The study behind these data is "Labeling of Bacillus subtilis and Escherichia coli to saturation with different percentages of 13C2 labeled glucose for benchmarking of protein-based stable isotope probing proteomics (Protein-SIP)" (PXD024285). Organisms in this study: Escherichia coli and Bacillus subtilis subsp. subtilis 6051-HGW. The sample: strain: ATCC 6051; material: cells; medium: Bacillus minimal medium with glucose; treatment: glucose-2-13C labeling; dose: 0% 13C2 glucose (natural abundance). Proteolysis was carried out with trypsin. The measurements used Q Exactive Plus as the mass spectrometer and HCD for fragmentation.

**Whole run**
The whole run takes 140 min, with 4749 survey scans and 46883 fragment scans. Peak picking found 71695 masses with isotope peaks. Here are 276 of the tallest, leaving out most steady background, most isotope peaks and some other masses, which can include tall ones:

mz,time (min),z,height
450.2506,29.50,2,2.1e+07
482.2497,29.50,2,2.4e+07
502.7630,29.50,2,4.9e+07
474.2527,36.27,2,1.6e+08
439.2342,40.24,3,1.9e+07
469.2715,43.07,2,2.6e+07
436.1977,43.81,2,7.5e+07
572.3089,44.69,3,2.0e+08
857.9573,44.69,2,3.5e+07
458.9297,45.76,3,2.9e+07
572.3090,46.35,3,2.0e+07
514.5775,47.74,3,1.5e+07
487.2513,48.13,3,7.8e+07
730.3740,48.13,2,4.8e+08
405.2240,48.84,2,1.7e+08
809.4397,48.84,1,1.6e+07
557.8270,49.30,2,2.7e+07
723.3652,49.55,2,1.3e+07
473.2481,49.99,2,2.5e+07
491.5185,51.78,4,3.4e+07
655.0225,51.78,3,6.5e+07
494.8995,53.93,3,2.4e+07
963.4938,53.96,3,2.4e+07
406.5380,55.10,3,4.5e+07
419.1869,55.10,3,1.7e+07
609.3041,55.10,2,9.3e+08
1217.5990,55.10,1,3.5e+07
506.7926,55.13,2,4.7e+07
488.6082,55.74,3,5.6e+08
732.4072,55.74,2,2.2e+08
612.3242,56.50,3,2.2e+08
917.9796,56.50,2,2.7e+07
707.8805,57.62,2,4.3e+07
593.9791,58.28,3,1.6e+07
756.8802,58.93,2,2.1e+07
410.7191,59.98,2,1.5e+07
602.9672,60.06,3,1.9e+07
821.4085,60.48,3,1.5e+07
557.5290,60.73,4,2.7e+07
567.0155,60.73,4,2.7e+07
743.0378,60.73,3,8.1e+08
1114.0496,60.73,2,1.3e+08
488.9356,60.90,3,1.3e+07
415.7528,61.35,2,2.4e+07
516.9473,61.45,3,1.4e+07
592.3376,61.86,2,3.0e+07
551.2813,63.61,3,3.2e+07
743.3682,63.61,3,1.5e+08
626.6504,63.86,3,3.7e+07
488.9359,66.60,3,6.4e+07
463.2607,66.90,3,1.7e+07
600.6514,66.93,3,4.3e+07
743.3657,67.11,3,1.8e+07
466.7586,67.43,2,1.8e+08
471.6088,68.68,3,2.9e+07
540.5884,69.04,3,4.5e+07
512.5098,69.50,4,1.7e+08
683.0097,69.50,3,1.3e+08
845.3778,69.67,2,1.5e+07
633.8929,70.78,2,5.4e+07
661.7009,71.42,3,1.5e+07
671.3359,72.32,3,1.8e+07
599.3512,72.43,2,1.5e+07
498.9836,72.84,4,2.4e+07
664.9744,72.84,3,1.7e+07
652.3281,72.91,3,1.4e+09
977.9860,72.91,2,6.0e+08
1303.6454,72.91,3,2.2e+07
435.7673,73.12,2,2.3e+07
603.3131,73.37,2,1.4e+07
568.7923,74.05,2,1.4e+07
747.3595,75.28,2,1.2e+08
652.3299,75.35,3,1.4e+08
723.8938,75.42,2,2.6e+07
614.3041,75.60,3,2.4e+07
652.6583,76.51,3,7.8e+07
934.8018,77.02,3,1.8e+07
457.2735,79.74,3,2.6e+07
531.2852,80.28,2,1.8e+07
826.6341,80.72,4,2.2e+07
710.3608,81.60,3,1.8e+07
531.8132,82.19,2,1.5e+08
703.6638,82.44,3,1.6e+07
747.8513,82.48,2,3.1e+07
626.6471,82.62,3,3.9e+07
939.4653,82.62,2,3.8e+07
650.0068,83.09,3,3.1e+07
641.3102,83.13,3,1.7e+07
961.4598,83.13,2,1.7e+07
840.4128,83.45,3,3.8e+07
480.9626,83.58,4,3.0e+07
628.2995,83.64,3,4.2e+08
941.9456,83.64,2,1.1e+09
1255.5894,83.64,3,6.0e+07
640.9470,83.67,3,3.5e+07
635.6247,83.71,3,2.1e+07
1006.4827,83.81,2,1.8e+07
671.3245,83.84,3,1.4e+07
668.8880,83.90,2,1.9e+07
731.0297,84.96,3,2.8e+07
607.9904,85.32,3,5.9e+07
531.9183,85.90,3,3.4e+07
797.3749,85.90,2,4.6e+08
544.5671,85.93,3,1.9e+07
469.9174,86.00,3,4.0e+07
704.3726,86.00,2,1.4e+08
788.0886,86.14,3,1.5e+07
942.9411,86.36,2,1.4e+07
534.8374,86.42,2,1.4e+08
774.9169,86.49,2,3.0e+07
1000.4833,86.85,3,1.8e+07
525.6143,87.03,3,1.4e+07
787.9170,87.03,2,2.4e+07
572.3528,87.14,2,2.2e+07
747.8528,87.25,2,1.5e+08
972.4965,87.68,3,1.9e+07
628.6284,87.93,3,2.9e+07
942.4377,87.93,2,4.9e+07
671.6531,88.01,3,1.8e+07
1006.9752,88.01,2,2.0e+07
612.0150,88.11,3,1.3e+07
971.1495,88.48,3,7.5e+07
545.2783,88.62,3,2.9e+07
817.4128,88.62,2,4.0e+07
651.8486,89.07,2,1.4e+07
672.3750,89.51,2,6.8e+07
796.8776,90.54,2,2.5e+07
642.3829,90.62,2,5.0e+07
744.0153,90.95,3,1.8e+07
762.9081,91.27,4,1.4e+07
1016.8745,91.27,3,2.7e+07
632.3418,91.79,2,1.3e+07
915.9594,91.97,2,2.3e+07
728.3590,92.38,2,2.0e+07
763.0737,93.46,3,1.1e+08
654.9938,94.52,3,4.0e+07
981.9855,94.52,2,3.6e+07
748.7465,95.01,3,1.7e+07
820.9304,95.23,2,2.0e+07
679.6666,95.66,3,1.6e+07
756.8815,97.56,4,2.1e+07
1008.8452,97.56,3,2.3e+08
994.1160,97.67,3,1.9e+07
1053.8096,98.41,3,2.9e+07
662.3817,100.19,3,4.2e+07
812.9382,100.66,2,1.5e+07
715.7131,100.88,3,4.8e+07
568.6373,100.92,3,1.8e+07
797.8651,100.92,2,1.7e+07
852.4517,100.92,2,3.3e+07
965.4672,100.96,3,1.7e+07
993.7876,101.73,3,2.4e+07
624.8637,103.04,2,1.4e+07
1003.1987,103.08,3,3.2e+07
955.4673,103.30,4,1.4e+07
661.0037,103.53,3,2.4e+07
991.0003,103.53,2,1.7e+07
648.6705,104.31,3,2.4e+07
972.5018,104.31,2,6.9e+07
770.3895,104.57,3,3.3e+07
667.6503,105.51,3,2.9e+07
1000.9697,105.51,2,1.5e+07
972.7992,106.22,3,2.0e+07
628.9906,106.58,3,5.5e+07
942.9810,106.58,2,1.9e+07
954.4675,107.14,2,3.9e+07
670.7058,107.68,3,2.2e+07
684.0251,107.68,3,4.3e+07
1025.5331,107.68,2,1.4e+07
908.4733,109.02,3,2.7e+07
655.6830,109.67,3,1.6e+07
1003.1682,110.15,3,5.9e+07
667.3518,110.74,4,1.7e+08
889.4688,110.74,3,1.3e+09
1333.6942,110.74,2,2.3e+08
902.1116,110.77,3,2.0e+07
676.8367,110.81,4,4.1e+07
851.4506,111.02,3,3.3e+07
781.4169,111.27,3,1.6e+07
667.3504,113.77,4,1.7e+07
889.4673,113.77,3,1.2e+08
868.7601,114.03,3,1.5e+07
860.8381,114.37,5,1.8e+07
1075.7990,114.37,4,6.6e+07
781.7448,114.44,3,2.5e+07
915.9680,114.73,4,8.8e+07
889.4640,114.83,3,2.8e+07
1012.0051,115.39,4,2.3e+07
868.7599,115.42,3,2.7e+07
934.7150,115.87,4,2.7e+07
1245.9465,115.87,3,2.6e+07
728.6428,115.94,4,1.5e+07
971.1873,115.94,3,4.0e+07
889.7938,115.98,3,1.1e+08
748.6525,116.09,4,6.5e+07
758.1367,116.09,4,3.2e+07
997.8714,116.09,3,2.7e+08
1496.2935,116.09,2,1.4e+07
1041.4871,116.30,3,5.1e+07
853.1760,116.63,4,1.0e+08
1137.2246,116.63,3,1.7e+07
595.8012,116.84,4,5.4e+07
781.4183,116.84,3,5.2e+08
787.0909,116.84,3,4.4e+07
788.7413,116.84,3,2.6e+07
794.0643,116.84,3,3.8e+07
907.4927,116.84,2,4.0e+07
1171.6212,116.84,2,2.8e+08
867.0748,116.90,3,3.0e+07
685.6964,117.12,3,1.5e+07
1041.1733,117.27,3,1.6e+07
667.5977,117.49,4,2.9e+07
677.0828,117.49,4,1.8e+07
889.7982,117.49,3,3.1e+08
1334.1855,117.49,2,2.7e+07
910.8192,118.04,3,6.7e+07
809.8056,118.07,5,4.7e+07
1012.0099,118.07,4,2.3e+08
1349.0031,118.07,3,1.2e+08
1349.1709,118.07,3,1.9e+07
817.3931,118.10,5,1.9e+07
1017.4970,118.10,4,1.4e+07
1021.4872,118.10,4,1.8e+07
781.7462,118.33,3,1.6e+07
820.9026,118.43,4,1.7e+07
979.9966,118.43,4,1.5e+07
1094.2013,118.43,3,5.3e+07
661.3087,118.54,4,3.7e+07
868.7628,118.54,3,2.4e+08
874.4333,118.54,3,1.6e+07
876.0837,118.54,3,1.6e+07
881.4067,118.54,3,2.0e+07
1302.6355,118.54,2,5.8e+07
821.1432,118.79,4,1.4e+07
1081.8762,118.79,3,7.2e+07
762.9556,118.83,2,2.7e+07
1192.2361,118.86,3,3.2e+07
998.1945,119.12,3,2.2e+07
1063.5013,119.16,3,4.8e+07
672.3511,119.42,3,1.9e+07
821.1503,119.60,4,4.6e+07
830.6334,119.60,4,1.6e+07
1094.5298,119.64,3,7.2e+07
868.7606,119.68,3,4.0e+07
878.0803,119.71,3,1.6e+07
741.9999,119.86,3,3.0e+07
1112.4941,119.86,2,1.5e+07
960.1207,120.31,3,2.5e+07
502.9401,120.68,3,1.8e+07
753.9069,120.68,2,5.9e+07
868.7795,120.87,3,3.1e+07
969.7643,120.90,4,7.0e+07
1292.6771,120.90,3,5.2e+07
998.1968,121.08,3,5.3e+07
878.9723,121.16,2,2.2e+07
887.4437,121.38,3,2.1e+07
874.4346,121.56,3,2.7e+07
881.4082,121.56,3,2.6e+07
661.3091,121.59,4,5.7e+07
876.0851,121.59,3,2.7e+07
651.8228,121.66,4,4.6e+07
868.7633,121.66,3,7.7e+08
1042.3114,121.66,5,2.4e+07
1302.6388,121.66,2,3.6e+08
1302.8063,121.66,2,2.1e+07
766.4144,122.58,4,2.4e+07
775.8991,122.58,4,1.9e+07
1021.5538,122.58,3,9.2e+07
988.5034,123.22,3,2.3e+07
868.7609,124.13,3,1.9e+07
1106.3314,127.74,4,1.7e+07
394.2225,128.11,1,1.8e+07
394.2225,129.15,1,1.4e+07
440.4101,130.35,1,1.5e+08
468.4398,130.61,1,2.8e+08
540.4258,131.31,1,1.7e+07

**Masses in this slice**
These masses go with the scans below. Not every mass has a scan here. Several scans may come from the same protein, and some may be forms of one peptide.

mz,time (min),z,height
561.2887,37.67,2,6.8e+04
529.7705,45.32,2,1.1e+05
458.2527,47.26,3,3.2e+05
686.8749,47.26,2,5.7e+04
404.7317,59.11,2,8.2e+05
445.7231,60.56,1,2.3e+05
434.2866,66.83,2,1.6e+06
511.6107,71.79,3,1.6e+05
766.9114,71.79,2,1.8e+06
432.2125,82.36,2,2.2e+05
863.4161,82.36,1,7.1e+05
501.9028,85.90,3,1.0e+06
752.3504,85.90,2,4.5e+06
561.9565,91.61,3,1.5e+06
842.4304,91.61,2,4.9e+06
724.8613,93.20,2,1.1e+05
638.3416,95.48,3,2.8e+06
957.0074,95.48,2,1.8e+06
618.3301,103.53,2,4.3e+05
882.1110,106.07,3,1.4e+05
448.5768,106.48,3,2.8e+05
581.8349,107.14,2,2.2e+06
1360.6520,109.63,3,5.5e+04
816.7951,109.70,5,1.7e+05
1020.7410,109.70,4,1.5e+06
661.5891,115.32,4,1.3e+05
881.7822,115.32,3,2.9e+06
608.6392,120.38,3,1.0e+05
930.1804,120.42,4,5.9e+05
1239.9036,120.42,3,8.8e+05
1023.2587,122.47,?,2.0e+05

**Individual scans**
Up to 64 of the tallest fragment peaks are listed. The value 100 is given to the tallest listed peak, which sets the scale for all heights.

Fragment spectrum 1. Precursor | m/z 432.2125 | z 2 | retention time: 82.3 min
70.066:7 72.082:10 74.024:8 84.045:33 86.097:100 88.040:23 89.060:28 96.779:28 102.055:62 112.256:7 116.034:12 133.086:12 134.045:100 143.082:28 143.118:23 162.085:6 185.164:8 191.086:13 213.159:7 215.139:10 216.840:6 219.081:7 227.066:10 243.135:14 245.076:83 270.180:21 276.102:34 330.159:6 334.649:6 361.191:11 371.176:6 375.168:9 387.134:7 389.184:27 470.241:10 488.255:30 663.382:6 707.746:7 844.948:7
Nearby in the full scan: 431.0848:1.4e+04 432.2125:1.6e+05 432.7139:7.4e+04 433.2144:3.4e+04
Fragment assignments: 72.082 imm. V | 84.045 imm. E-18 | 86.097 imm. L/I | 88.040 imm. D | 102.055 imm. E | 116.034 y1-18 | 134.045 y1 | 185.164 internal IV-28 | 191.086 a2 | 213.159 internal IV | 215.139 internal IE-28 | 219.081 b2 | 243.135 internal IE | 245.076 y2-18 | 270.180 internal GIV | 276.102 b3 | 361.191 a4 | 371.176 b4-18 | 389.184 b4 | 470.241 b5-18 | 488.255 b5
Match: SMGIVIED
Match probability: 99%
Source protein: Large ribosomal subunit protein uL11 (rplK, Q06796)

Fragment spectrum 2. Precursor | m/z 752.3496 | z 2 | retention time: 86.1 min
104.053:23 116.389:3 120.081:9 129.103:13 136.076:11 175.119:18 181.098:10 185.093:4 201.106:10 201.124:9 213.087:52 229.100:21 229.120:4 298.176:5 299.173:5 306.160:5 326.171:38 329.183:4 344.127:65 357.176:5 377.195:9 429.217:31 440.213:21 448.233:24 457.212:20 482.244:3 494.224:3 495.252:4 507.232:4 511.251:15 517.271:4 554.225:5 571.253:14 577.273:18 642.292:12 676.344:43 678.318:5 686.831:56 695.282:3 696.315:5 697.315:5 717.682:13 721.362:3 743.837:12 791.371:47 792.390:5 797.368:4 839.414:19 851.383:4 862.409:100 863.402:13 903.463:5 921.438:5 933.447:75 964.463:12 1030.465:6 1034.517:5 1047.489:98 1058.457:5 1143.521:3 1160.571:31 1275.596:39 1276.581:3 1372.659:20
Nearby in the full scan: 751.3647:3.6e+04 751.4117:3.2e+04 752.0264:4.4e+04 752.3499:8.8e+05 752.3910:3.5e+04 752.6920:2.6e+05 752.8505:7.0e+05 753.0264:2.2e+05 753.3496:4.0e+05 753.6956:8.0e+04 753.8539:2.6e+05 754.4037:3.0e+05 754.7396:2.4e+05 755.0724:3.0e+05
Fragment assignments: 104.053 imm. M | 175.119 y1 | 185.093 internal PD-28 | 201.106 a2 | 201.124 internal DL-28 | 213.087 internal PD | 229.100 b2 | 229.120 internal DL | 299.173 internal LNA | 306.160 y2 | 326.171 internal PDL | 344.127 b3 | 377.195 y3 | 429.217 a4 | 440.213 internal PDLN | 448.233 y4 | 457.212 b4 | 511.251 internal PDLNA | 554.225 b5-17 | 571.253 b5 | 577.273 y5 | 642.292 b6 | 676.344 y6 | 678.318 y13-17^2+ | 686.831 y13^2+ | 743.837 p-17^2+ | 791.371 y7 | 862.409 y8 | 933.447 y9 | 1030.465 y10-17 | 1047.489 y10 | 1160.571 y11 | 1275.596 y12 | 1372.659 y13
Match: MPDLNAADVEAAMR
Match probability: 99%
Source protein: Large ribosomal subunit protein uL11 (rplK, Q06796)
Apparently also in the isolation window: LGADIIEAGFPASSR (2+, m/z 752.39): 357.176 b4 | 517.271 y5 | 721.362 y7 | 921.438 y9

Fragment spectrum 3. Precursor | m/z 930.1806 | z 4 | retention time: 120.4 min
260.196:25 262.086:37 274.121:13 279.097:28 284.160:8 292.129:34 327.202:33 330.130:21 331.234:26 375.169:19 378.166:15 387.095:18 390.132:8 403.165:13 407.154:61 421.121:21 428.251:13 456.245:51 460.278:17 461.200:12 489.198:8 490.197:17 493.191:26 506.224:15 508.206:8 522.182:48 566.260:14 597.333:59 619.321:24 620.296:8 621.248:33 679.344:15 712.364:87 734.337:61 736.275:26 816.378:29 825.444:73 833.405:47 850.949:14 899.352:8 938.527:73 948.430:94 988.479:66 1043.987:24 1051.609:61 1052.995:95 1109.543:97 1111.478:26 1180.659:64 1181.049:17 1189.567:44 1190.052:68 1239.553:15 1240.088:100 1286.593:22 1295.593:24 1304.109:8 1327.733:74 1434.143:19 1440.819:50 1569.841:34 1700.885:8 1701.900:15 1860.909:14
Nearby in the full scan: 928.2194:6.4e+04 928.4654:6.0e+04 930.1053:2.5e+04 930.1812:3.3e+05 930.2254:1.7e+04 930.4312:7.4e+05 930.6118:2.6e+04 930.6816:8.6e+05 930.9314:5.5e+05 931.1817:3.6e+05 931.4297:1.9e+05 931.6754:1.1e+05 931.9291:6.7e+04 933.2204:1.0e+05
Fragment assignments: 260.196 y2 | 262.086 internal TC(cam) | 274.121 internal C(cam)L | 279.097 internal YD | 292.129 internal YQ | 327.202 b3 | 330.130 internal DVD | 331.234 y3 | 375.169 internal TC(cam)L | 378.166 internal YDV | 403.165 internal C(cam)LE | 407.154 internal NEY | 421.121 internal C(cam)ME | 428.251 a4 | 456.245 b4 | 460.278 y4 | 493.191 internal YDVD | 506.224 internal VNEY | 508.206 internal DYQT | 522.182 internal NEYD | 597.333 y5 | 619.321 b5 | 712.364 y6 | 734.337 b6 | 816.378 b7-17 | 825.444 y7 | 833.405 b7 | 850.949 y14^2+ | 938.527 y8 | 948.430 b8 | 988.479 y16^2+ | 1043.987 y17-18^2+ | 1051.609 y9 | 1052.995 y17^2+ | 1109.543 y18^2+ | 1111.478 b9 | 1180.659 y10 | 1181.049 y19-17^2+ | 1189.567 y19^2+ | 1239.553 b10 | 1240.088 y20^2+ | 1295.593 y21-17^2+ | 1304.109 y21^2+ | 1327.733 y11 | 1434.143 y23-18^2+ | 1440.819 y12 | 1569.841 y13 | 1700.885 y14 | 1701.900 y14 iso1 | 1860.909 y15
Match: IVNEYDVDYQTC(cam)LEDC(cam)MELFELLIDHEAIK
Match probability: 99%
Source protein: Uncharacterized protein YxbA (yxbA, P46325)

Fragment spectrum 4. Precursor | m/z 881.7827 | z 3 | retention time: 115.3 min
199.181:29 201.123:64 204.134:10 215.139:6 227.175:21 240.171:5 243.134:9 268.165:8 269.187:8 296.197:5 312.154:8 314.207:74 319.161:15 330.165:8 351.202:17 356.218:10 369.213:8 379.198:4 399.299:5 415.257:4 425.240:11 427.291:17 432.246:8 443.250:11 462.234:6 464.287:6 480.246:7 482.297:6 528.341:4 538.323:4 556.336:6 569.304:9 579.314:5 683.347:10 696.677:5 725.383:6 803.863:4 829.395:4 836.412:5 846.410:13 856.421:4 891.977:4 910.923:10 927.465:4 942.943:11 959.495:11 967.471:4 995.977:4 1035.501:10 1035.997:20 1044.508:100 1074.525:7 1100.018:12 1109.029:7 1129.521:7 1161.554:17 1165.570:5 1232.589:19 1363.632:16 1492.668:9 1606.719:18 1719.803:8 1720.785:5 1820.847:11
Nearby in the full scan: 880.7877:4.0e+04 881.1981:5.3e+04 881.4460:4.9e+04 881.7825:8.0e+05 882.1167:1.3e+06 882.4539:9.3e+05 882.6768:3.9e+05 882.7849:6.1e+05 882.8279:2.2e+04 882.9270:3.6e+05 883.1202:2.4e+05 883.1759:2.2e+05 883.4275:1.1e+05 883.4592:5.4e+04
Fragment assignments: 199.181 internal II-28 | 201.123 b2 | 204.134 y2 | 215.139 internal IT | 227.175 internal II | 243.134 internal IE | 268.165 internal PGI | 296.197 b3-18 | 314.207 b3 | 319.161 y3 | 356.218 internal IIE | 369.213 internal PGIT | 399.299 a4 | 427.291 b4 | 432.246 y4 | 480.246 y8^2+ | 482.297 internal PGITL | 528.341 a5 | 538.323 b5-18 | 556.336 b5 | 569.304 y5 | 683.347 y6 | 803.863 y14^2+ | 846.410 y7 | 910.923 y16^2+ | 959.495 y8 | 967.471 y17^2+ | 995.977 y18^2+ | 1035.501 y19-18^2+ | 1035.997 y19-17^2+ | 1044.508 y19^2+ | 1074.525 y9 | 1100.018 y20-18^2+ | 1109.029 y20^2+ | 1161.554 y10 | 1165.570 y21^2+ | 1232.589 y11 | 1363.632 y12 | 1492.668 y13 | 1606.719 y14 | 1719.803 y15 | 1820.847 y16
Match: SIIIEPGITLNEMASDIYNHIDGK
Match probability: 99%
Source protein: Uncharacterized protein YxbA (yxbA, P46325)

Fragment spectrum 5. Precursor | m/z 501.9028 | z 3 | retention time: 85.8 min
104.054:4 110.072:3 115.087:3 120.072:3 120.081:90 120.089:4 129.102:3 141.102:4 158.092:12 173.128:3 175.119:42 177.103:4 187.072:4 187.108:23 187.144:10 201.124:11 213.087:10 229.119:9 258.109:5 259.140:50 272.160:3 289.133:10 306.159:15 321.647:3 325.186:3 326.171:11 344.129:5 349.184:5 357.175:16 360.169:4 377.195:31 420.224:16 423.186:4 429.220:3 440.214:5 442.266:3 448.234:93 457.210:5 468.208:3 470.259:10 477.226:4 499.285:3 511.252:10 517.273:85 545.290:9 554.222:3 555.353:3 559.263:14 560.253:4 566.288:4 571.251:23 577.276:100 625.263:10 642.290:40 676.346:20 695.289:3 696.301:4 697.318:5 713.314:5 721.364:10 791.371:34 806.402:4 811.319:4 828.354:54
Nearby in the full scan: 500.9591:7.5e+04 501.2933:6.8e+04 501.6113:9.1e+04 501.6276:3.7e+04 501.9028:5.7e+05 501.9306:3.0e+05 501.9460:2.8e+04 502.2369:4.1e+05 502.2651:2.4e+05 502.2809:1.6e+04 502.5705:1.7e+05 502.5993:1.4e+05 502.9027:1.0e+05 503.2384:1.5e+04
The same neutral mass as scan 2, at another charge and at about the same time. Recurring here: that scan's b6, y1, y2, y3, y4, y5, y6 and y7.
Fragment assignments: 104.054 imm. M | 158.092 y1-17 | 175.119 y1 | 187.072 internal AD | 201.124 internal DL-28 | 213.087 internal PD | 229.119 internal DL | 258.109 internal AAD | 289.133 y2-17 | 306.159 y2 | 326.171 internal PDL | 344.129 b3 | 360.169 y3-17 | 377.195 y3 | 440.214 internal PDLN | 448.234 y4 | 457.210 b4 | 511.252 internal PDLNA | 554.222 b5-17 | 559.263 y5-18 | 560.253 y5-17 | 571.251 b5 | 577.276 y5 | 625.263 b6-17 | 642.290 b6 | 676.346 y6 | 696.301 b7-17 | 791.371 y7 | 828.354 b8
Match: MPDLNAADVEAAMR
Match probability: 99%
Source protein: Large ribosomal subunit protein uL11 (rplK, Q06796)
Apparently also in the isolation window: LGADIIEAGFPASSR (3+, m/z 501.93): 349.184 y3 | 357.175 b4 | 470.259 b5 | 517.273 y5 | 721.364 y7

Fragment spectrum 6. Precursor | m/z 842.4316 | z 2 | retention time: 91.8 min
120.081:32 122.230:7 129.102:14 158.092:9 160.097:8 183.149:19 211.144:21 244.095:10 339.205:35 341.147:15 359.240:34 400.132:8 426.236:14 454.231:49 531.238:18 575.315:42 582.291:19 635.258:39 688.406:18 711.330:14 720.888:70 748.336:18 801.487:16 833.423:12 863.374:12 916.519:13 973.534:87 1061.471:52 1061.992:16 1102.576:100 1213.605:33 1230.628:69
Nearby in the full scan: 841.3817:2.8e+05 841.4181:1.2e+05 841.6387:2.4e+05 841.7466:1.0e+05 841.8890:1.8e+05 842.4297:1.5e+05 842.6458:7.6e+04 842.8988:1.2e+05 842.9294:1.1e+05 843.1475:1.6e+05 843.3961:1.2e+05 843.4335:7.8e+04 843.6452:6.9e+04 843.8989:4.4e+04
Fragment assignments: 158.092 y1-17 | 183.149 internal PL-28 | 211.144 internal PL | 244.095 b3 | 339.205 internal PLQ | 341.147 b4 | 359.240 y3 | 426.236 a5 | 454.231 b5 | 575.315 y5 | 582.291 b6 | 688.406 y6 | 711.330 b7 | 720.888 y13^2+ | 801.487 y7 | 833.423 p-18^2+ | 916.519 y8 | 973.534 y9 | 1102.576 y10 | 1213.605 y11-17 | 1230.628 y11
Match: AGDPLQEGDIITDAIR
Match probability: 99%
Source protein: Putative sensory transducer protein YfmS (yfmS, O06477)

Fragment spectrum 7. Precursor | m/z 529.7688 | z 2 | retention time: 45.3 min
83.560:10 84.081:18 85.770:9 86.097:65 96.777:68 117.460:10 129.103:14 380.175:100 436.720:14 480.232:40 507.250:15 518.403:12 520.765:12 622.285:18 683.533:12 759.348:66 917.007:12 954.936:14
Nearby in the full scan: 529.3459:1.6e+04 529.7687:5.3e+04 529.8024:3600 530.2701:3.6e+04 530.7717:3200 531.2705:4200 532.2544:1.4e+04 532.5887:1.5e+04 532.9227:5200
Fragment assignments: 84.081 imm. K-17 | 86.097 imm. L/I | 129.103 y1-18 | 380.175 y6^2+ | 436.720 y7^2+ | 480.232 y8^2+ | 507.250 y4 | 520.765 p-18^2+ | 622.285 y5 | 759.348 y6
Match: VSIHDIC(cam)SK
Match probability: 99%
Source protein: Uncharacterized protein YxbA (yxbA, P46325)

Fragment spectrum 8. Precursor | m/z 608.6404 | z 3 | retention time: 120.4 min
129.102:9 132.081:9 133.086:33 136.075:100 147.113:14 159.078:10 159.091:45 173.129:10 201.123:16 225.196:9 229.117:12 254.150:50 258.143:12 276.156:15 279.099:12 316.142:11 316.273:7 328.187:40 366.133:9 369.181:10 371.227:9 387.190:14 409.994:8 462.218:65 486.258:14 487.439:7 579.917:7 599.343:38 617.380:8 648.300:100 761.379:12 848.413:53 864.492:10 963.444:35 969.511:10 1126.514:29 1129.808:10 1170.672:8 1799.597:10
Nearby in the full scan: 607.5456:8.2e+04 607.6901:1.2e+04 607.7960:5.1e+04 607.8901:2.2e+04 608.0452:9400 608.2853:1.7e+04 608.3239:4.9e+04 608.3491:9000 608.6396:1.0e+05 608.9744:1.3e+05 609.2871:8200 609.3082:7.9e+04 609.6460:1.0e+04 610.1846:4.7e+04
Fragment assignments: 129.102 y1-18 | 136.075 imm. Y | 147.113 y1 | 159.078 b2 | 159.091 imm. W | 173.129 internal SL-28 | 201.123 internal SL | 229.117 internal DI | 254.150 b3-18 | 258.143 y2-18 | 276.156 y2 | 279.099 internal YD | 316.142 y5-17^2+ | 328.187 internal LVD | 366.133 internal YDS | 371.227 b4 | 387.190 y3-18 | 462.218 y4 | 486.258 b5 | 599.343 b6 | 648.300 y5 | 761.379 y6 | 848.413 y7 | 963.444 y8 | 1126.514 y9
Match: ASLVDIVYDSLWGEEK
Match probability: 99%
Source protein: Choline transport ATP-binding protein OpuBA (opuBA, Q45460)

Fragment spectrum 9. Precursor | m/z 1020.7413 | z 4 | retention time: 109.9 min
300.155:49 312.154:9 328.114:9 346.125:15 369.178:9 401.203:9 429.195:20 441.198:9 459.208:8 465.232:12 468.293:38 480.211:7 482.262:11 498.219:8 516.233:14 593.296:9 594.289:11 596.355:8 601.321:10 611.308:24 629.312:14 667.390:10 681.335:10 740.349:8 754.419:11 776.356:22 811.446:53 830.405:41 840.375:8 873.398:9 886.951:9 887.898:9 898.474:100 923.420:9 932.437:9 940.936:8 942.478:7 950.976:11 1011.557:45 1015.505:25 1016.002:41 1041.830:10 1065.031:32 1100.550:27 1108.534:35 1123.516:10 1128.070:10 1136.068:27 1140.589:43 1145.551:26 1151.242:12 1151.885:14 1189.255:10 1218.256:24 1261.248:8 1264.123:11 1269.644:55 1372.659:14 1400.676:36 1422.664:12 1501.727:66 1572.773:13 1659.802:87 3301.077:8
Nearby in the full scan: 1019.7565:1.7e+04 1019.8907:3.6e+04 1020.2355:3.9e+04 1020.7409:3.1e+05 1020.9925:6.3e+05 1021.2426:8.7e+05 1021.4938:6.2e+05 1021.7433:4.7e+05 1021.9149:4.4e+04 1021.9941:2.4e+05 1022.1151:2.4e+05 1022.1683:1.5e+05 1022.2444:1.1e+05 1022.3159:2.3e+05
Fragment assignments: 300.155 b3 | 328.114 internal EES-18 | 346.125 internal EES | 401.203 a4 | 429.195 b4 | 459.208 internal LEES | 468.293 y4 | 498.219 b5-18 | 516.233 b5 | 596.355 y5 | 601.321 a6 | 611.308 b6-18 | 629.312 b6 | 667.390 y6 | 740.349 b7-18 | 754.419 y7 | 811.446 y8 | 830.405 y16^2+ | 886.951 y17^2+ | 898.474 y9 | 940.936 b18^2+ | 950.976 y18^2+ | 1011.557 y10 | 1015.505 y19^2+ | 1016.002 y19^2+ iso1 | 1065.031 y20^2+ | 1100.550 y21^2+ | 1136.068 y22^2+ | 1140.589 y11 | 1264.123 y25^2+ | 1269.644 y12 | 1400.676 y13 | 1501.727 y14 | 1572.773 y15 | 1659.802 y16
Match: GLEESIESINQHTDGQAAAVEQISATMQ(deam)EISGSAQHLAK
Match probability: 99%
Source protein: Putative sensory transducer protein YfmS (yfmS, O06477)

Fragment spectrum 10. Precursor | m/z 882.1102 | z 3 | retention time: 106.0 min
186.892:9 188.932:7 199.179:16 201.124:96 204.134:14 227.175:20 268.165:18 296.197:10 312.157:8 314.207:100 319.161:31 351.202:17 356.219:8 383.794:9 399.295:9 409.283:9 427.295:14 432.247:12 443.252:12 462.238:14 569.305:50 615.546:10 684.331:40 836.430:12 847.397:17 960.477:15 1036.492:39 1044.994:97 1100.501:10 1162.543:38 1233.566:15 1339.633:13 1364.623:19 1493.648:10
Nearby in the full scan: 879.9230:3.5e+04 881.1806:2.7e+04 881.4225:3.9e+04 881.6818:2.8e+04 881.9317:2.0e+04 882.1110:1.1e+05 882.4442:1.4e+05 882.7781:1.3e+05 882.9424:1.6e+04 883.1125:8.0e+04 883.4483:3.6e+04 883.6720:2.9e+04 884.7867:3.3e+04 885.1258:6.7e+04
Against scan 4, this peptide measures about 0.98 Da heavier. Recurring here: scan 4's b2, b3, b4, y2, y3, y4 and y5. Shifted by that mass: scan 4's y6 to 684.331, y7 to 847.397, y8 to 960.477, y10 to 1162.543, y11 to 1233.566.
Fragment assignments: 199.179 internal II-28 | 201.124 b2 | 204.134 y2 | 227.175 internal II | 268.165 internal PGI | 296.197 b3-18 | 314.207 b3 | 319.161 y3 | 356.219 internal IIE | 399.295 a4 | 409.283 b4-18 | 427.295 b4 | 432.247 y4 | 569.305 y5 | 684.331 y6 | 847.397 y7 | 960.477 y8 | 1036.492 y19-17^2+ | 1044.994 y19^2+ | 1100.501 y20-18^2+ | 1162.543 y10 | 1233.566 y11 | 1364.623 y12 | 1493.648 y13
Match: SIIIEPGITLNEMASDIYN(deam)HIDGK
Match probability: 99%
Source protein: Uncharacterized protein YxbA (yxbA, P46325)

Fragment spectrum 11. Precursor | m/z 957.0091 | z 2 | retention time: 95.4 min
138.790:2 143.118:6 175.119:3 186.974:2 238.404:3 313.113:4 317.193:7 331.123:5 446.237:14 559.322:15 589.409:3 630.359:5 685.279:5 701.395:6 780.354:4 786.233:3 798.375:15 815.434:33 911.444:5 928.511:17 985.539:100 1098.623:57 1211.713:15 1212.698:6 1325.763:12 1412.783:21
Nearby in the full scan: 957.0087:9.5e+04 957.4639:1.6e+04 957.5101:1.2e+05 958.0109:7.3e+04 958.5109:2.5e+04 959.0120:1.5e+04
Fragment assignments: 143.118 a2 | 175.119 y1 | 313.113 internal SDQ-18 | 317.193 y3 | 331.123 internal SDQ | 446.237 y4 | 559.322 y5 | 630.359 y6 | 685.279 b7-17 | 701.395 y7 | 798.375 b8-17 | 815.434 y8 | 911.444 b9-17 | 928.511 y9 | 985.539 y10 | 1098.623 y11 | 1211.713 y12 | 1325.763 y13 | 1412.783 y14
Match: GISDQSNLLGLNAAIEAAR
Match probability: 99%
Source protein: Putative sensory transducer protein YfmS (yfmS, O06477)

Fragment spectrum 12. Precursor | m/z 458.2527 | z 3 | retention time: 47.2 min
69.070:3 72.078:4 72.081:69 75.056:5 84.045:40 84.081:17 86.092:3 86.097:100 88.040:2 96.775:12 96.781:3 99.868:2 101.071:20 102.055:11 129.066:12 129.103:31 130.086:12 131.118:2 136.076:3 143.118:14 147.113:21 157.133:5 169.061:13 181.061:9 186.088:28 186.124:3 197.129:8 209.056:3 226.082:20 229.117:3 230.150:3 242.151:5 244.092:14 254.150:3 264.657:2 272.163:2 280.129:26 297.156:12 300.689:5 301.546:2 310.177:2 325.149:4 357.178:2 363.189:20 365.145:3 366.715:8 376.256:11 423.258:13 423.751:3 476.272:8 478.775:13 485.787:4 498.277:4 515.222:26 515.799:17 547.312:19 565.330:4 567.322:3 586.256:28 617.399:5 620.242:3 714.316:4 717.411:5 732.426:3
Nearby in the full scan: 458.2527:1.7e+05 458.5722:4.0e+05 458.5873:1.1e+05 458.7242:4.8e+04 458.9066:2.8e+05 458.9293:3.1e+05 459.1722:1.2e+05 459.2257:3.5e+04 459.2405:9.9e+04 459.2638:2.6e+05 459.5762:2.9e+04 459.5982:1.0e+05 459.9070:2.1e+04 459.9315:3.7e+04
Fragment assignments: 72.081 imm. V | 84.045 imm. E-18 | 84.081 imm. K-17 | 86.097 imm. L/I | 88.040 imm. D | 101.071 imm. Q | 102.055 a1 | 129.103 y1-18 | 130.086 y1-17 | 147.113 y1 | 186.088 internal GQ | 226.082 b2-18 | 229.117 internal ID | 230.150 internal TK | 242.151 internal QI | 244.092 b2 | 300.689 y5-17^2+ | 325.149 b3-18 | 357.178 internal QID | 366.715 y6^2+ | 376.256 y3 | 423.258 y7^2+ | 478.775 y8-17^2+ | 515.799 y9^2+ | 565.330 y10^2+ | 617.399 y5 | 732.426 y6
Match: ENVGQIDQITKK
Match probability: 99%
Source protein: Putative sensory transducer protein YfmS (yfmS, O06477)

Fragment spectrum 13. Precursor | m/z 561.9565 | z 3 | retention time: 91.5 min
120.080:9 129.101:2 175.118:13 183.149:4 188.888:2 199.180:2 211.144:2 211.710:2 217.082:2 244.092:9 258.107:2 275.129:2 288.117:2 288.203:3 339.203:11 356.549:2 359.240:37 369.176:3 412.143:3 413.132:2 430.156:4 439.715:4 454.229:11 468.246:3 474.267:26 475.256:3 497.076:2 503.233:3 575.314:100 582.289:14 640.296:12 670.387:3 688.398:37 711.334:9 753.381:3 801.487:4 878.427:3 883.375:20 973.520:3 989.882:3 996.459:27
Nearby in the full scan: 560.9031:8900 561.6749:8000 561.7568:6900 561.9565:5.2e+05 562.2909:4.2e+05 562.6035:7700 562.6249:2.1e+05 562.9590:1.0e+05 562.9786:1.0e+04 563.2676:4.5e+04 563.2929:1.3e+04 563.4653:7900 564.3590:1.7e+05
The same neutral mass as scan 6, at another charge and at about the same time. The peaks in common include that scan's b5, b6, b7, y3, y5, y6, y7 and y9.
Fragment assignments: 175.118 y1 | 183.149 internal PL-28 | 211.144 internal PL | 217.082 internal TD | 244.092 b3 | 258.107 internal QE | 288.117 internal TDA | 288.203 y2 | 339.203 internal PLQ | 359.240 y3 | 430.156 internal QEGD | 454.229 b5 | 468.246 internal PLQE | 474.267 y4 | 575.314 y5 | 582.289 b6 | 640.296 internal PLQEGD | 670.387 y6-18 | 688.398 y6 | 711.334 b7 | 801.487 y7 | 883.375 b9 | 973.520 y9 | 996.459 b10
Match: AGDPLQEGDIITDAIR
Match probability: 99%
Source protein: Putative sensory transducer protein YfmS (yfmS, O06477)

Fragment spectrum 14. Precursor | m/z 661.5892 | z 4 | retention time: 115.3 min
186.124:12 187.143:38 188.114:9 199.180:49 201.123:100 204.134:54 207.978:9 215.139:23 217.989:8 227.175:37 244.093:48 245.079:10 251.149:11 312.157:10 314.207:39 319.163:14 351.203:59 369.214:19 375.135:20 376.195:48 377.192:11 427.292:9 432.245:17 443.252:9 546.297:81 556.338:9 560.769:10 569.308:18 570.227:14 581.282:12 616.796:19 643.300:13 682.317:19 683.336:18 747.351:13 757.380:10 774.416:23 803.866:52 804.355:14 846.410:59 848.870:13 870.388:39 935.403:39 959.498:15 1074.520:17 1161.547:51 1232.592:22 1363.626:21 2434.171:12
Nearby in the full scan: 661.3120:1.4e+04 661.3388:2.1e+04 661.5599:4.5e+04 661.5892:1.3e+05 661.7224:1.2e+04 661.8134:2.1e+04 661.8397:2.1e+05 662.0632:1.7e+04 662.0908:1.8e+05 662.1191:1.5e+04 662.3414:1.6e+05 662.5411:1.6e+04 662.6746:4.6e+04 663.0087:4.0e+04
Same neutral mass as scan 4, at another charge and at about the same time. The peaks in common include that scan's y6, y7, y8, y9, y10, y11, y12 and y14^2+.
Fragment assignments: 186.124 y2-18 | 187.143 internal IT-28 | 199.180 internal II-28 | 201.123 b2 | 204.134 y2 | 215.139 internal IT | 227.175 internal II | 244.093 internal NE | 251.149 internal HI | 314.207 b3 | 319.163 y3 | 369.214 internal PGIT | 375.135 internal NEM | 427.292 b4 | 432.245 y4 | 556.338 b5 | 569.308 y5 | 581.282 y10^2+ | 616.796 y11^2+ | 682.317 y12^2+ | 683.336 y6 | 803.866 y14^2+ | 846.410 y7 | 959.498 y8 | 1074.520 y9 | 1161.547 y10 | 1232.592 y11 | 1363.626 y12
Match: SIIIEPGITLNEMASDIYNHIDGK
Match probability: 99%
Source protein: Uncharacterized protein YxbA (yxbA, P46325)

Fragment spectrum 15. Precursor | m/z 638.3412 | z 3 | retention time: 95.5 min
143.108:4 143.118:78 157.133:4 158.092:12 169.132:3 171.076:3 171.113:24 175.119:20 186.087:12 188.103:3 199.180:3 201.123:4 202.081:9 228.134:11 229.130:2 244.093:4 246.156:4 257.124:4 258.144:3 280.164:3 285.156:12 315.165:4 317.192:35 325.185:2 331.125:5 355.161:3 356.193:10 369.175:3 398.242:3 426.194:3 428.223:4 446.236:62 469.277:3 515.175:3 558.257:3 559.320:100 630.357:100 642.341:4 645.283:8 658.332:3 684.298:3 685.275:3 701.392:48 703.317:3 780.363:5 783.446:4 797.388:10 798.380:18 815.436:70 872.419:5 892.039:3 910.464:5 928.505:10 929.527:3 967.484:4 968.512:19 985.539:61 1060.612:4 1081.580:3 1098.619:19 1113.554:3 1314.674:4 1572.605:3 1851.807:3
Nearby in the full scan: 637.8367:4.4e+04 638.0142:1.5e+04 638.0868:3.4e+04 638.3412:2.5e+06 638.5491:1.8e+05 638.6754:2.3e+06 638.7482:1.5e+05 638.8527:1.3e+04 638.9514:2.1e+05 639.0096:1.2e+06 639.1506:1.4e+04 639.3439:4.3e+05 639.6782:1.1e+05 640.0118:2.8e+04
The same neutral mass as scan 11, in a different charge state and at about the same time. The peaks in common include scan 11's y3, y4, y5, y6, y7, y8, y10 and y11.
Fragment assignments: 143.118 a2 | 158.092 y1-17 | 171.113 b2 | 175.119 y1 | 186.087 internal NA | 201.123 internal IS | 202.081 internal SN | 228.134 internal NL | 229.130 y2-17 | 244.093 internal DQ | 246.156 y2 | 257.124 internal NAA | 258.144 b3 | 280.164 y5^2+ | 285.156 internal GLN | 315.165 internal SNL | 317.192 y3 | 331.125 internal SDQ | 355.161 b4-18 | 356.193 internal GLNA | 398.242 internal NLLG | 428.223 y4-18 | 446.236 y4 | 559.320 y5 | 630.357 y6 | 684.298 b7-18 | 685.275 b7-17 | 701.392 y7 | 815.436 y8 | 910.464 b9-18 | 967.484 b10-18 | 968.512 y10-17 | 985.539 y10 | 1098.619 y11
Match: GISDQSNLLGLNAAIEAAR
Match probability: 99%
Source protein: Putative sensory transducer protein YfmS (yfmS, O06477)

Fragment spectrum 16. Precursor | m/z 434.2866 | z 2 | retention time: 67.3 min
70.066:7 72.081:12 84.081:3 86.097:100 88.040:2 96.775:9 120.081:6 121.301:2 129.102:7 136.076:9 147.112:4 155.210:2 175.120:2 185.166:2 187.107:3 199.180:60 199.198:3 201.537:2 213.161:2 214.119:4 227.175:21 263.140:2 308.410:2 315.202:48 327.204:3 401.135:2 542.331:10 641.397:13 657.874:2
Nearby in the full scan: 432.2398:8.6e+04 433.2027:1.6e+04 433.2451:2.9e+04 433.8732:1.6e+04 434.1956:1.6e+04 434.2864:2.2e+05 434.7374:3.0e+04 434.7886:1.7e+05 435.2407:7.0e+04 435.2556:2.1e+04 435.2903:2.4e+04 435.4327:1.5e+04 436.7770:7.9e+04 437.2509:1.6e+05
Fragment assignments: 70.066 imm. P | 72.081 imm. V | 84.081 imm. K-17 | 86.097 imm. L/I | 129.102 y1-18 | 147.112 y1 | 185.166 internal LV-28 | 199.180 a2 | 213.161 internal LV | 214.119 internal VN | 227.175 b2 | 315.202 y3 | 327.204 internal LVN | 542.331 y5 | 641.397 y6
Match: LLVNIPAK
Match probability: 98%
Source protein: Putative sensory transducer protein YfmS (yfmS, O06477)

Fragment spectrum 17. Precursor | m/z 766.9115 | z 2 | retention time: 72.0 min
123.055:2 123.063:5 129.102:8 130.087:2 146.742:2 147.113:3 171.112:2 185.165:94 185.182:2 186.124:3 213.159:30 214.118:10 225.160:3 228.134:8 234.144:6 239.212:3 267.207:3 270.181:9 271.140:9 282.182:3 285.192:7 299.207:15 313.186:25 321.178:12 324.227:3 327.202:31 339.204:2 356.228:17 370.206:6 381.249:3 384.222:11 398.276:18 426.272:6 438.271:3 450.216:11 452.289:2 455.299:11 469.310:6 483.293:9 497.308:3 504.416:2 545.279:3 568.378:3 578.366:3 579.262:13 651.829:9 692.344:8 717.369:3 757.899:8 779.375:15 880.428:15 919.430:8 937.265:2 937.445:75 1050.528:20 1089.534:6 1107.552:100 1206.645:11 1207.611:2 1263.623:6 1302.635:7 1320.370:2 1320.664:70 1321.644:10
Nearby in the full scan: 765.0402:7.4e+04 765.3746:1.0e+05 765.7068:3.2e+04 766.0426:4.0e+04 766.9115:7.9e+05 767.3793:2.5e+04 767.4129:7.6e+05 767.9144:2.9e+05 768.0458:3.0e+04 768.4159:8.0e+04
Fragment assignments: 129.102 y1-18 | 130.087 y1-17 | 147.113 y1 | 171.112 internal IG | 185.165 a2 | 213.159 b2 | 214.118 internal GGV | 228.134 internal IGG | 234.144 y2 | 270.181 b3 | 271.140 internal GGVG | 299.207 a4 | 321.178 y3 | 327.202 b4 | 398.276 a5 | 426.272 b5 | 450.216 y4 | 455.299 a6 | 483.293 b6 | 545.279 y11-18^2+ | 578.366 b7-18 | 579.262 y5 | 651.829 y14-18^2+ | 692.344 y6 | 717.369 y15^2+ | 757.899 p-18^2+ | 779.375 y7 | 880.428 y8 | 919.430 y9-18 | 937.445 y9 | 1050.528 y10 | 1089.534 y11-18 | 1107.552 y11 | 1263.623 y13 | 1302.635 y14-18 | 1320.664 y14
Match: VIGGVGLGTSLEESSK
Match probability: 99%
Source protein: Putative sensory transducer protein YfmS (yfmS, O06477)

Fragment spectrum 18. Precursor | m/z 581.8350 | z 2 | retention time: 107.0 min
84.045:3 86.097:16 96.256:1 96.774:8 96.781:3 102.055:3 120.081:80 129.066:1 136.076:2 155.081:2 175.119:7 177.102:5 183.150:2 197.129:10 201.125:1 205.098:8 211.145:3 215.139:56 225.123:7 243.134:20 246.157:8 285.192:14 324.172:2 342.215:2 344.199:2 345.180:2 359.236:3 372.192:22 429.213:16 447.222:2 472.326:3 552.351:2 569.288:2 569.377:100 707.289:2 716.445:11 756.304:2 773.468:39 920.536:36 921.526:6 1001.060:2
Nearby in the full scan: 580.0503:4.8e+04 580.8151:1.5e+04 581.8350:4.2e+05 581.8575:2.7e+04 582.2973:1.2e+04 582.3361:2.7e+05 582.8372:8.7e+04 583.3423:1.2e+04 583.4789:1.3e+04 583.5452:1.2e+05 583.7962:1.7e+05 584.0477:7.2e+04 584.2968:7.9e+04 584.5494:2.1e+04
Fragment assignments: 84.045 imm. E-18 | 86.097 imm. L/I | 102.055 a1 | 120.081 imm. F | 175.119 y1 | 177.102 internal FG-28 | 183.150 internal PL-28 | 205.098 internal FG | 211.145 internal PL | 215.139 a2 | 225.123 b2-18 | 243.134 b2 | 246.157 y2 | 285.192 y5^2+ | 342.215 y3-17 | 359.236 y3 | 372.192 b3-18 | 429.213 b4-18 | 447.222 b4 | 472.326 y4 | 552.351 y5-17 | 569.377 y5 | 716.445 y6 | 773.468 y7 | 920.536 y8
Match: ELFGFPLIAR
Match probability: 99%
Source protein: Putative sensory transducer protein YfmS (yfmS, O06477)

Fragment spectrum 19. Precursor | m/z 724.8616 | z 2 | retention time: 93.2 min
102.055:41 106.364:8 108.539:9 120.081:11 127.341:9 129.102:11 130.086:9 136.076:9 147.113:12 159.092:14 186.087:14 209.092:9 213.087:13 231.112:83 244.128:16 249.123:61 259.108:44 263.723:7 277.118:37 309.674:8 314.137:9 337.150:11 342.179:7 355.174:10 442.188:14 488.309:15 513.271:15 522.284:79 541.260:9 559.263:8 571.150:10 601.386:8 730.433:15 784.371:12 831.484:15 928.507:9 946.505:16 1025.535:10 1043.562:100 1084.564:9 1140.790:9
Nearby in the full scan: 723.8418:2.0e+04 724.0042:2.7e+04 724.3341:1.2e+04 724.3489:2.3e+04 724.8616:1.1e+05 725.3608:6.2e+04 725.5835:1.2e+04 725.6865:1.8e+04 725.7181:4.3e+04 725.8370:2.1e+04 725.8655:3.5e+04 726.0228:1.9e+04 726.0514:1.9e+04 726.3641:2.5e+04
Fragment assignments: 102.055 a1 | 120.081 imm. F | 129.102 y1-18 | 130.086 y1-17 | 147.113 y1 | 213.087 internal PD | 249.123 a2 | 259.108 b2-18 | 277.118 b2 | 314.137 internal PDT | 488.309 y4 | 522.284 y9^2+ | 601.386 y5 | 730.433 y6 | 831.484 y7 | 946.505 y8 | 1043.562 y9
Match: EFEPDTELDLLK
Match probability: 99%
Source protein: Adenine deaminase (adeC, P39761)

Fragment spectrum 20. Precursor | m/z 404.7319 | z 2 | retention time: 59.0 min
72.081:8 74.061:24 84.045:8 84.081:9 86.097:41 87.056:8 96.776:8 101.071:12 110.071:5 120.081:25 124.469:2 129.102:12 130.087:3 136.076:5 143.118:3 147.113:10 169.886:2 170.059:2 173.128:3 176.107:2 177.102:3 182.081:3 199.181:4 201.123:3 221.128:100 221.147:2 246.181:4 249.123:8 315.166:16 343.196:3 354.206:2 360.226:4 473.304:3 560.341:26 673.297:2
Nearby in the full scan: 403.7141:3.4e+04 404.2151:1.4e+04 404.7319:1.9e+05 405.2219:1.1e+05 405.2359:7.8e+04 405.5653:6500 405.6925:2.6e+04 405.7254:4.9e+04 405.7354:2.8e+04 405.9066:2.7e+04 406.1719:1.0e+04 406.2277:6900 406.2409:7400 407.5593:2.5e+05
Fragment assignments: 72.081 imm. V | 74.061 a1 | 84.081 imm. K-17 | 86.097 imm. L/I | 87.056 imm. N | 120.081 imm. F | 129.102 y1-18 | 130.087 y1-17 | 147.113 y1 | 173.128 internal SL-28 | 201.123 internal SL | 221.128 a2 | 246.181 y2 | 249.123 b2 | 315.166 internal SLN | 343.196 y3-17 | 354.206 y6^2+ | 360.226 y3 | 473.304 y4 | 560.341 y5
Match: TFSLNVK
Match probability: 98%
Source protein: Putative sensory transducer protein YfmS (yfmS, O06477) (or a close relative)

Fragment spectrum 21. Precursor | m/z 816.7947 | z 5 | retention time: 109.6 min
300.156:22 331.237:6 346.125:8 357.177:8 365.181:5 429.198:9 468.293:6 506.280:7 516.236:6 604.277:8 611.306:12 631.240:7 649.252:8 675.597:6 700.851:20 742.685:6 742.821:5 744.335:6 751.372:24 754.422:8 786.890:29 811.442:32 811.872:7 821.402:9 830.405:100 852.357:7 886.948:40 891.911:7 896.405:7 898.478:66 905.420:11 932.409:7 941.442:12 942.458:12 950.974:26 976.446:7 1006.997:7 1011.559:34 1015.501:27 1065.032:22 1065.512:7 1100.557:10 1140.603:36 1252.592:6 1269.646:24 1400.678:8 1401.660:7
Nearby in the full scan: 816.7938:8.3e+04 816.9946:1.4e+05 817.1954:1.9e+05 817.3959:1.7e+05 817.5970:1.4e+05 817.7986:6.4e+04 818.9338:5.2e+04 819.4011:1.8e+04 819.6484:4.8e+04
Same neutral mass as scan 9, at another charge and at about the same time. The peaks in common include scan 9's y12, y13, y16^2+, y17^2+, y18^2+, y19^2+, y20^2+ and y21^2+.
Fragment assignments: 300.156 b3 | 331.237 y3 | 346.125 internal EES | 357.177 internal VEQ | 429.198 b4 | 468.293 y4 | 506.280 y10^2+ | 516.236 b5 | 611.306 b6-18 | 700.851 y13^2+ | 751.372 y14^2+ | 754.422 y7 | 786.890 y15^2+ | 811.442 y8 | 821.402 y16-18^2+ | 830.405 y16^2+ | 886.948 y17^2+ | 896.405 b17-18^2+ | 898.478 y9 | 905.420 b17^2+ | 942.458 y18-17^2+ | 950.974 y18^2+ | 976.446 b19^2+ | 1006.997 y19-17^2+ | 1011.559 y10 | 1015.501 y19^2+ | 1065.032 y20^2+ | 1100.557 y21^2+ | 1140.603 y11 | 1269.646 y12 | 1400.678 y13
Match: GLEESIESINQHTDGQAAAVEQISATMQ(deam)EISGSAQHLAK
Match probability: 98%
Source protein: Putative sensory transducer protein YfmS (yfmS, O06477)

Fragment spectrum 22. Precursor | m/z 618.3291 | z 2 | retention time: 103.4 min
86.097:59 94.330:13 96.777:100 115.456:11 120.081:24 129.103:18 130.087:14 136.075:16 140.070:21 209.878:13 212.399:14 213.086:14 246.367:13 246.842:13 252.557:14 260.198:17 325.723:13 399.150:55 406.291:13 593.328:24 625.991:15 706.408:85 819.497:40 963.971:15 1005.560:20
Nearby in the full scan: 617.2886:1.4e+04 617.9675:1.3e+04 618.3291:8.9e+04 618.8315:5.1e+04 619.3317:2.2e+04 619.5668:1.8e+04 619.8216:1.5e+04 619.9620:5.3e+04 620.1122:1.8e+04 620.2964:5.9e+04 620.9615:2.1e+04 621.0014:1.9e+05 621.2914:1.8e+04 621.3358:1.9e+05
Fragment assignments: 86.097 imm. L/I | 120.081 imm. F | 129.103 y1-18 | 130.087 y1-17 | 213.086 b2-18 | 260.198 y2 | 399.150 b4-18 | 593.328 y5 | 706.408 y6 | 819.497 y7 | 1005.560 y9
Match: ETADILDAFIK
Match probability: 99%
Source protein: Putative sensory transducer protein YfmS (yfmS, O06477)

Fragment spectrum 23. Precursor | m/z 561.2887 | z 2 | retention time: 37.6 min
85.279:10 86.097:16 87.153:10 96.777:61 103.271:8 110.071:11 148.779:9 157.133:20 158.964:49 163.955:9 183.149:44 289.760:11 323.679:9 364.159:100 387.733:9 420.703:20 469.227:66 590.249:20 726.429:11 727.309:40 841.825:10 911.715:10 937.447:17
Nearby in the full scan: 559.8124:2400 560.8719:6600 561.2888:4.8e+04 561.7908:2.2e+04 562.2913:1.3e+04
Fragment assignments: 86.097 imm. L/I | 110.071 imm. H | 157.133 a2 | 364.159 y6^2+ | 420.703 y7^2+ | 469.227 y8^2+ | 590.249 y5 | 727.309 y6 | 937.447 y8
Match: AIPLHDENGR
Match probability: 90%
Source protein: Putative sensory transducer protein YfmS (yfmS, O06477)

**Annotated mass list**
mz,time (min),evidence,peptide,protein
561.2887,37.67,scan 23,AIPLHDENGR,yfmS
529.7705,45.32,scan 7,VSIHDIC(cam)SK,yxbA
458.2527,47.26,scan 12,ENVGQIDQITKK,yfmS
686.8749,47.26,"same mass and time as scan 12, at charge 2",ENVGQIDQITKK,yfmS
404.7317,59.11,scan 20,TFSLNVK,yfmS (or a close relative)
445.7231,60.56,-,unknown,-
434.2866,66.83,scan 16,LLVNIPAK,yfmS
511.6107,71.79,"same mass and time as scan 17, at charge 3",VIGGVGLGTSLEESSK,yfmS
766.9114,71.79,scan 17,VIGGVGLGTSLEESSK,yfmS
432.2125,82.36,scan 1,SMGIVIED,rplK
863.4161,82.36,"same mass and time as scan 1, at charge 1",SMGIVIED,rplK
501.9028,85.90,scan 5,MPDLNAADVEAAMR,rplK
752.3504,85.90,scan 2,MPDLNAADVEAAMR,rplK
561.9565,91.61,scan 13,AGDPLQEGDIITDAIR,yfmS
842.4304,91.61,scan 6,AGDPLQEGDIITDAIR,yfmS
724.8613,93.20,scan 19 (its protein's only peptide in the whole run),EFEPDTELDLLK,adeC (rests on one peptide)
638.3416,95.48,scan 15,GISDQSNLLGLNAAIEAAR,yfmS
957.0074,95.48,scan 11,GISDQSNLLGLNAAIEAAR,yfmS
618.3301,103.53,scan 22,ETADILDAFIK,yfmS
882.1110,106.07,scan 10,SIIIEPGITLNEMASDIYN(deam)HIDGK,yxbA
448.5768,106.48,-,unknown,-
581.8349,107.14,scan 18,ELFGFPLIAR,yfmS
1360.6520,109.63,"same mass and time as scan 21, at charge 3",GLEESIESINQHTDGQAAAVEQISATMQ(deam)EISGSAQHLAK,yfmS
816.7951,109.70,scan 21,GLEESIESINQHTDGQAAAVEQISATMQ(deam)EISGSAQHLAK,yfmS
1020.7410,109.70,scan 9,GLEESIESINQHTDGQAAAVEQISATMQ(deam)EISGSAQHLAK,yfmS
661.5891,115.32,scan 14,SIIIEPGITLNEMASDIYNHIDGK,yxbA
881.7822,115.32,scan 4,SIIIEPGITLNEMASDIYNHIDGK,yxbA
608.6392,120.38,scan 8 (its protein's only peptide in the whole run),ASLVDIVYDSLWGEEK,opuBA (rests on one peptide)
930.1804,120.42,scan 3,IVNEYDVDYQTC(cam)LEDC(cam)MELFELLIDHEAIK,yxbA
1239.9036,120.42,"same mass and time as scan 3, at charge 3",IVNEYDVDYQTC(cam)LEDC(cam)MELFELLIDHEAIK,yxbA
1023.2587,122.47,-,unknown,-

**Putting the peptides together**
- Scans 1, 2 and 5: 2 peptides of Large ribosomal subunit protein uL11 (rplK, Q06796). These scans cover residues 113-126 and 134-141 of its 141 residues.
- Scans 3, 4, 7, 10 and 14: 3 peptides of Uncharacterized protein YxbA (yxbA, P46325). These scans cover residues 22-84 of its 89 residues.
- Scans 6, 9, 11, 12, 13, 15, 16, 17, 18, 20, 21, 22 and 23: 10 peptides of Putative sensory transducer protein YfmS (yfmS, O06477). These scans cover residues 10-20, 43-73, 85-120, 179-197, 221-232 and 239-277 of its 286 residues. 1 of the peptides could also come from a close relative.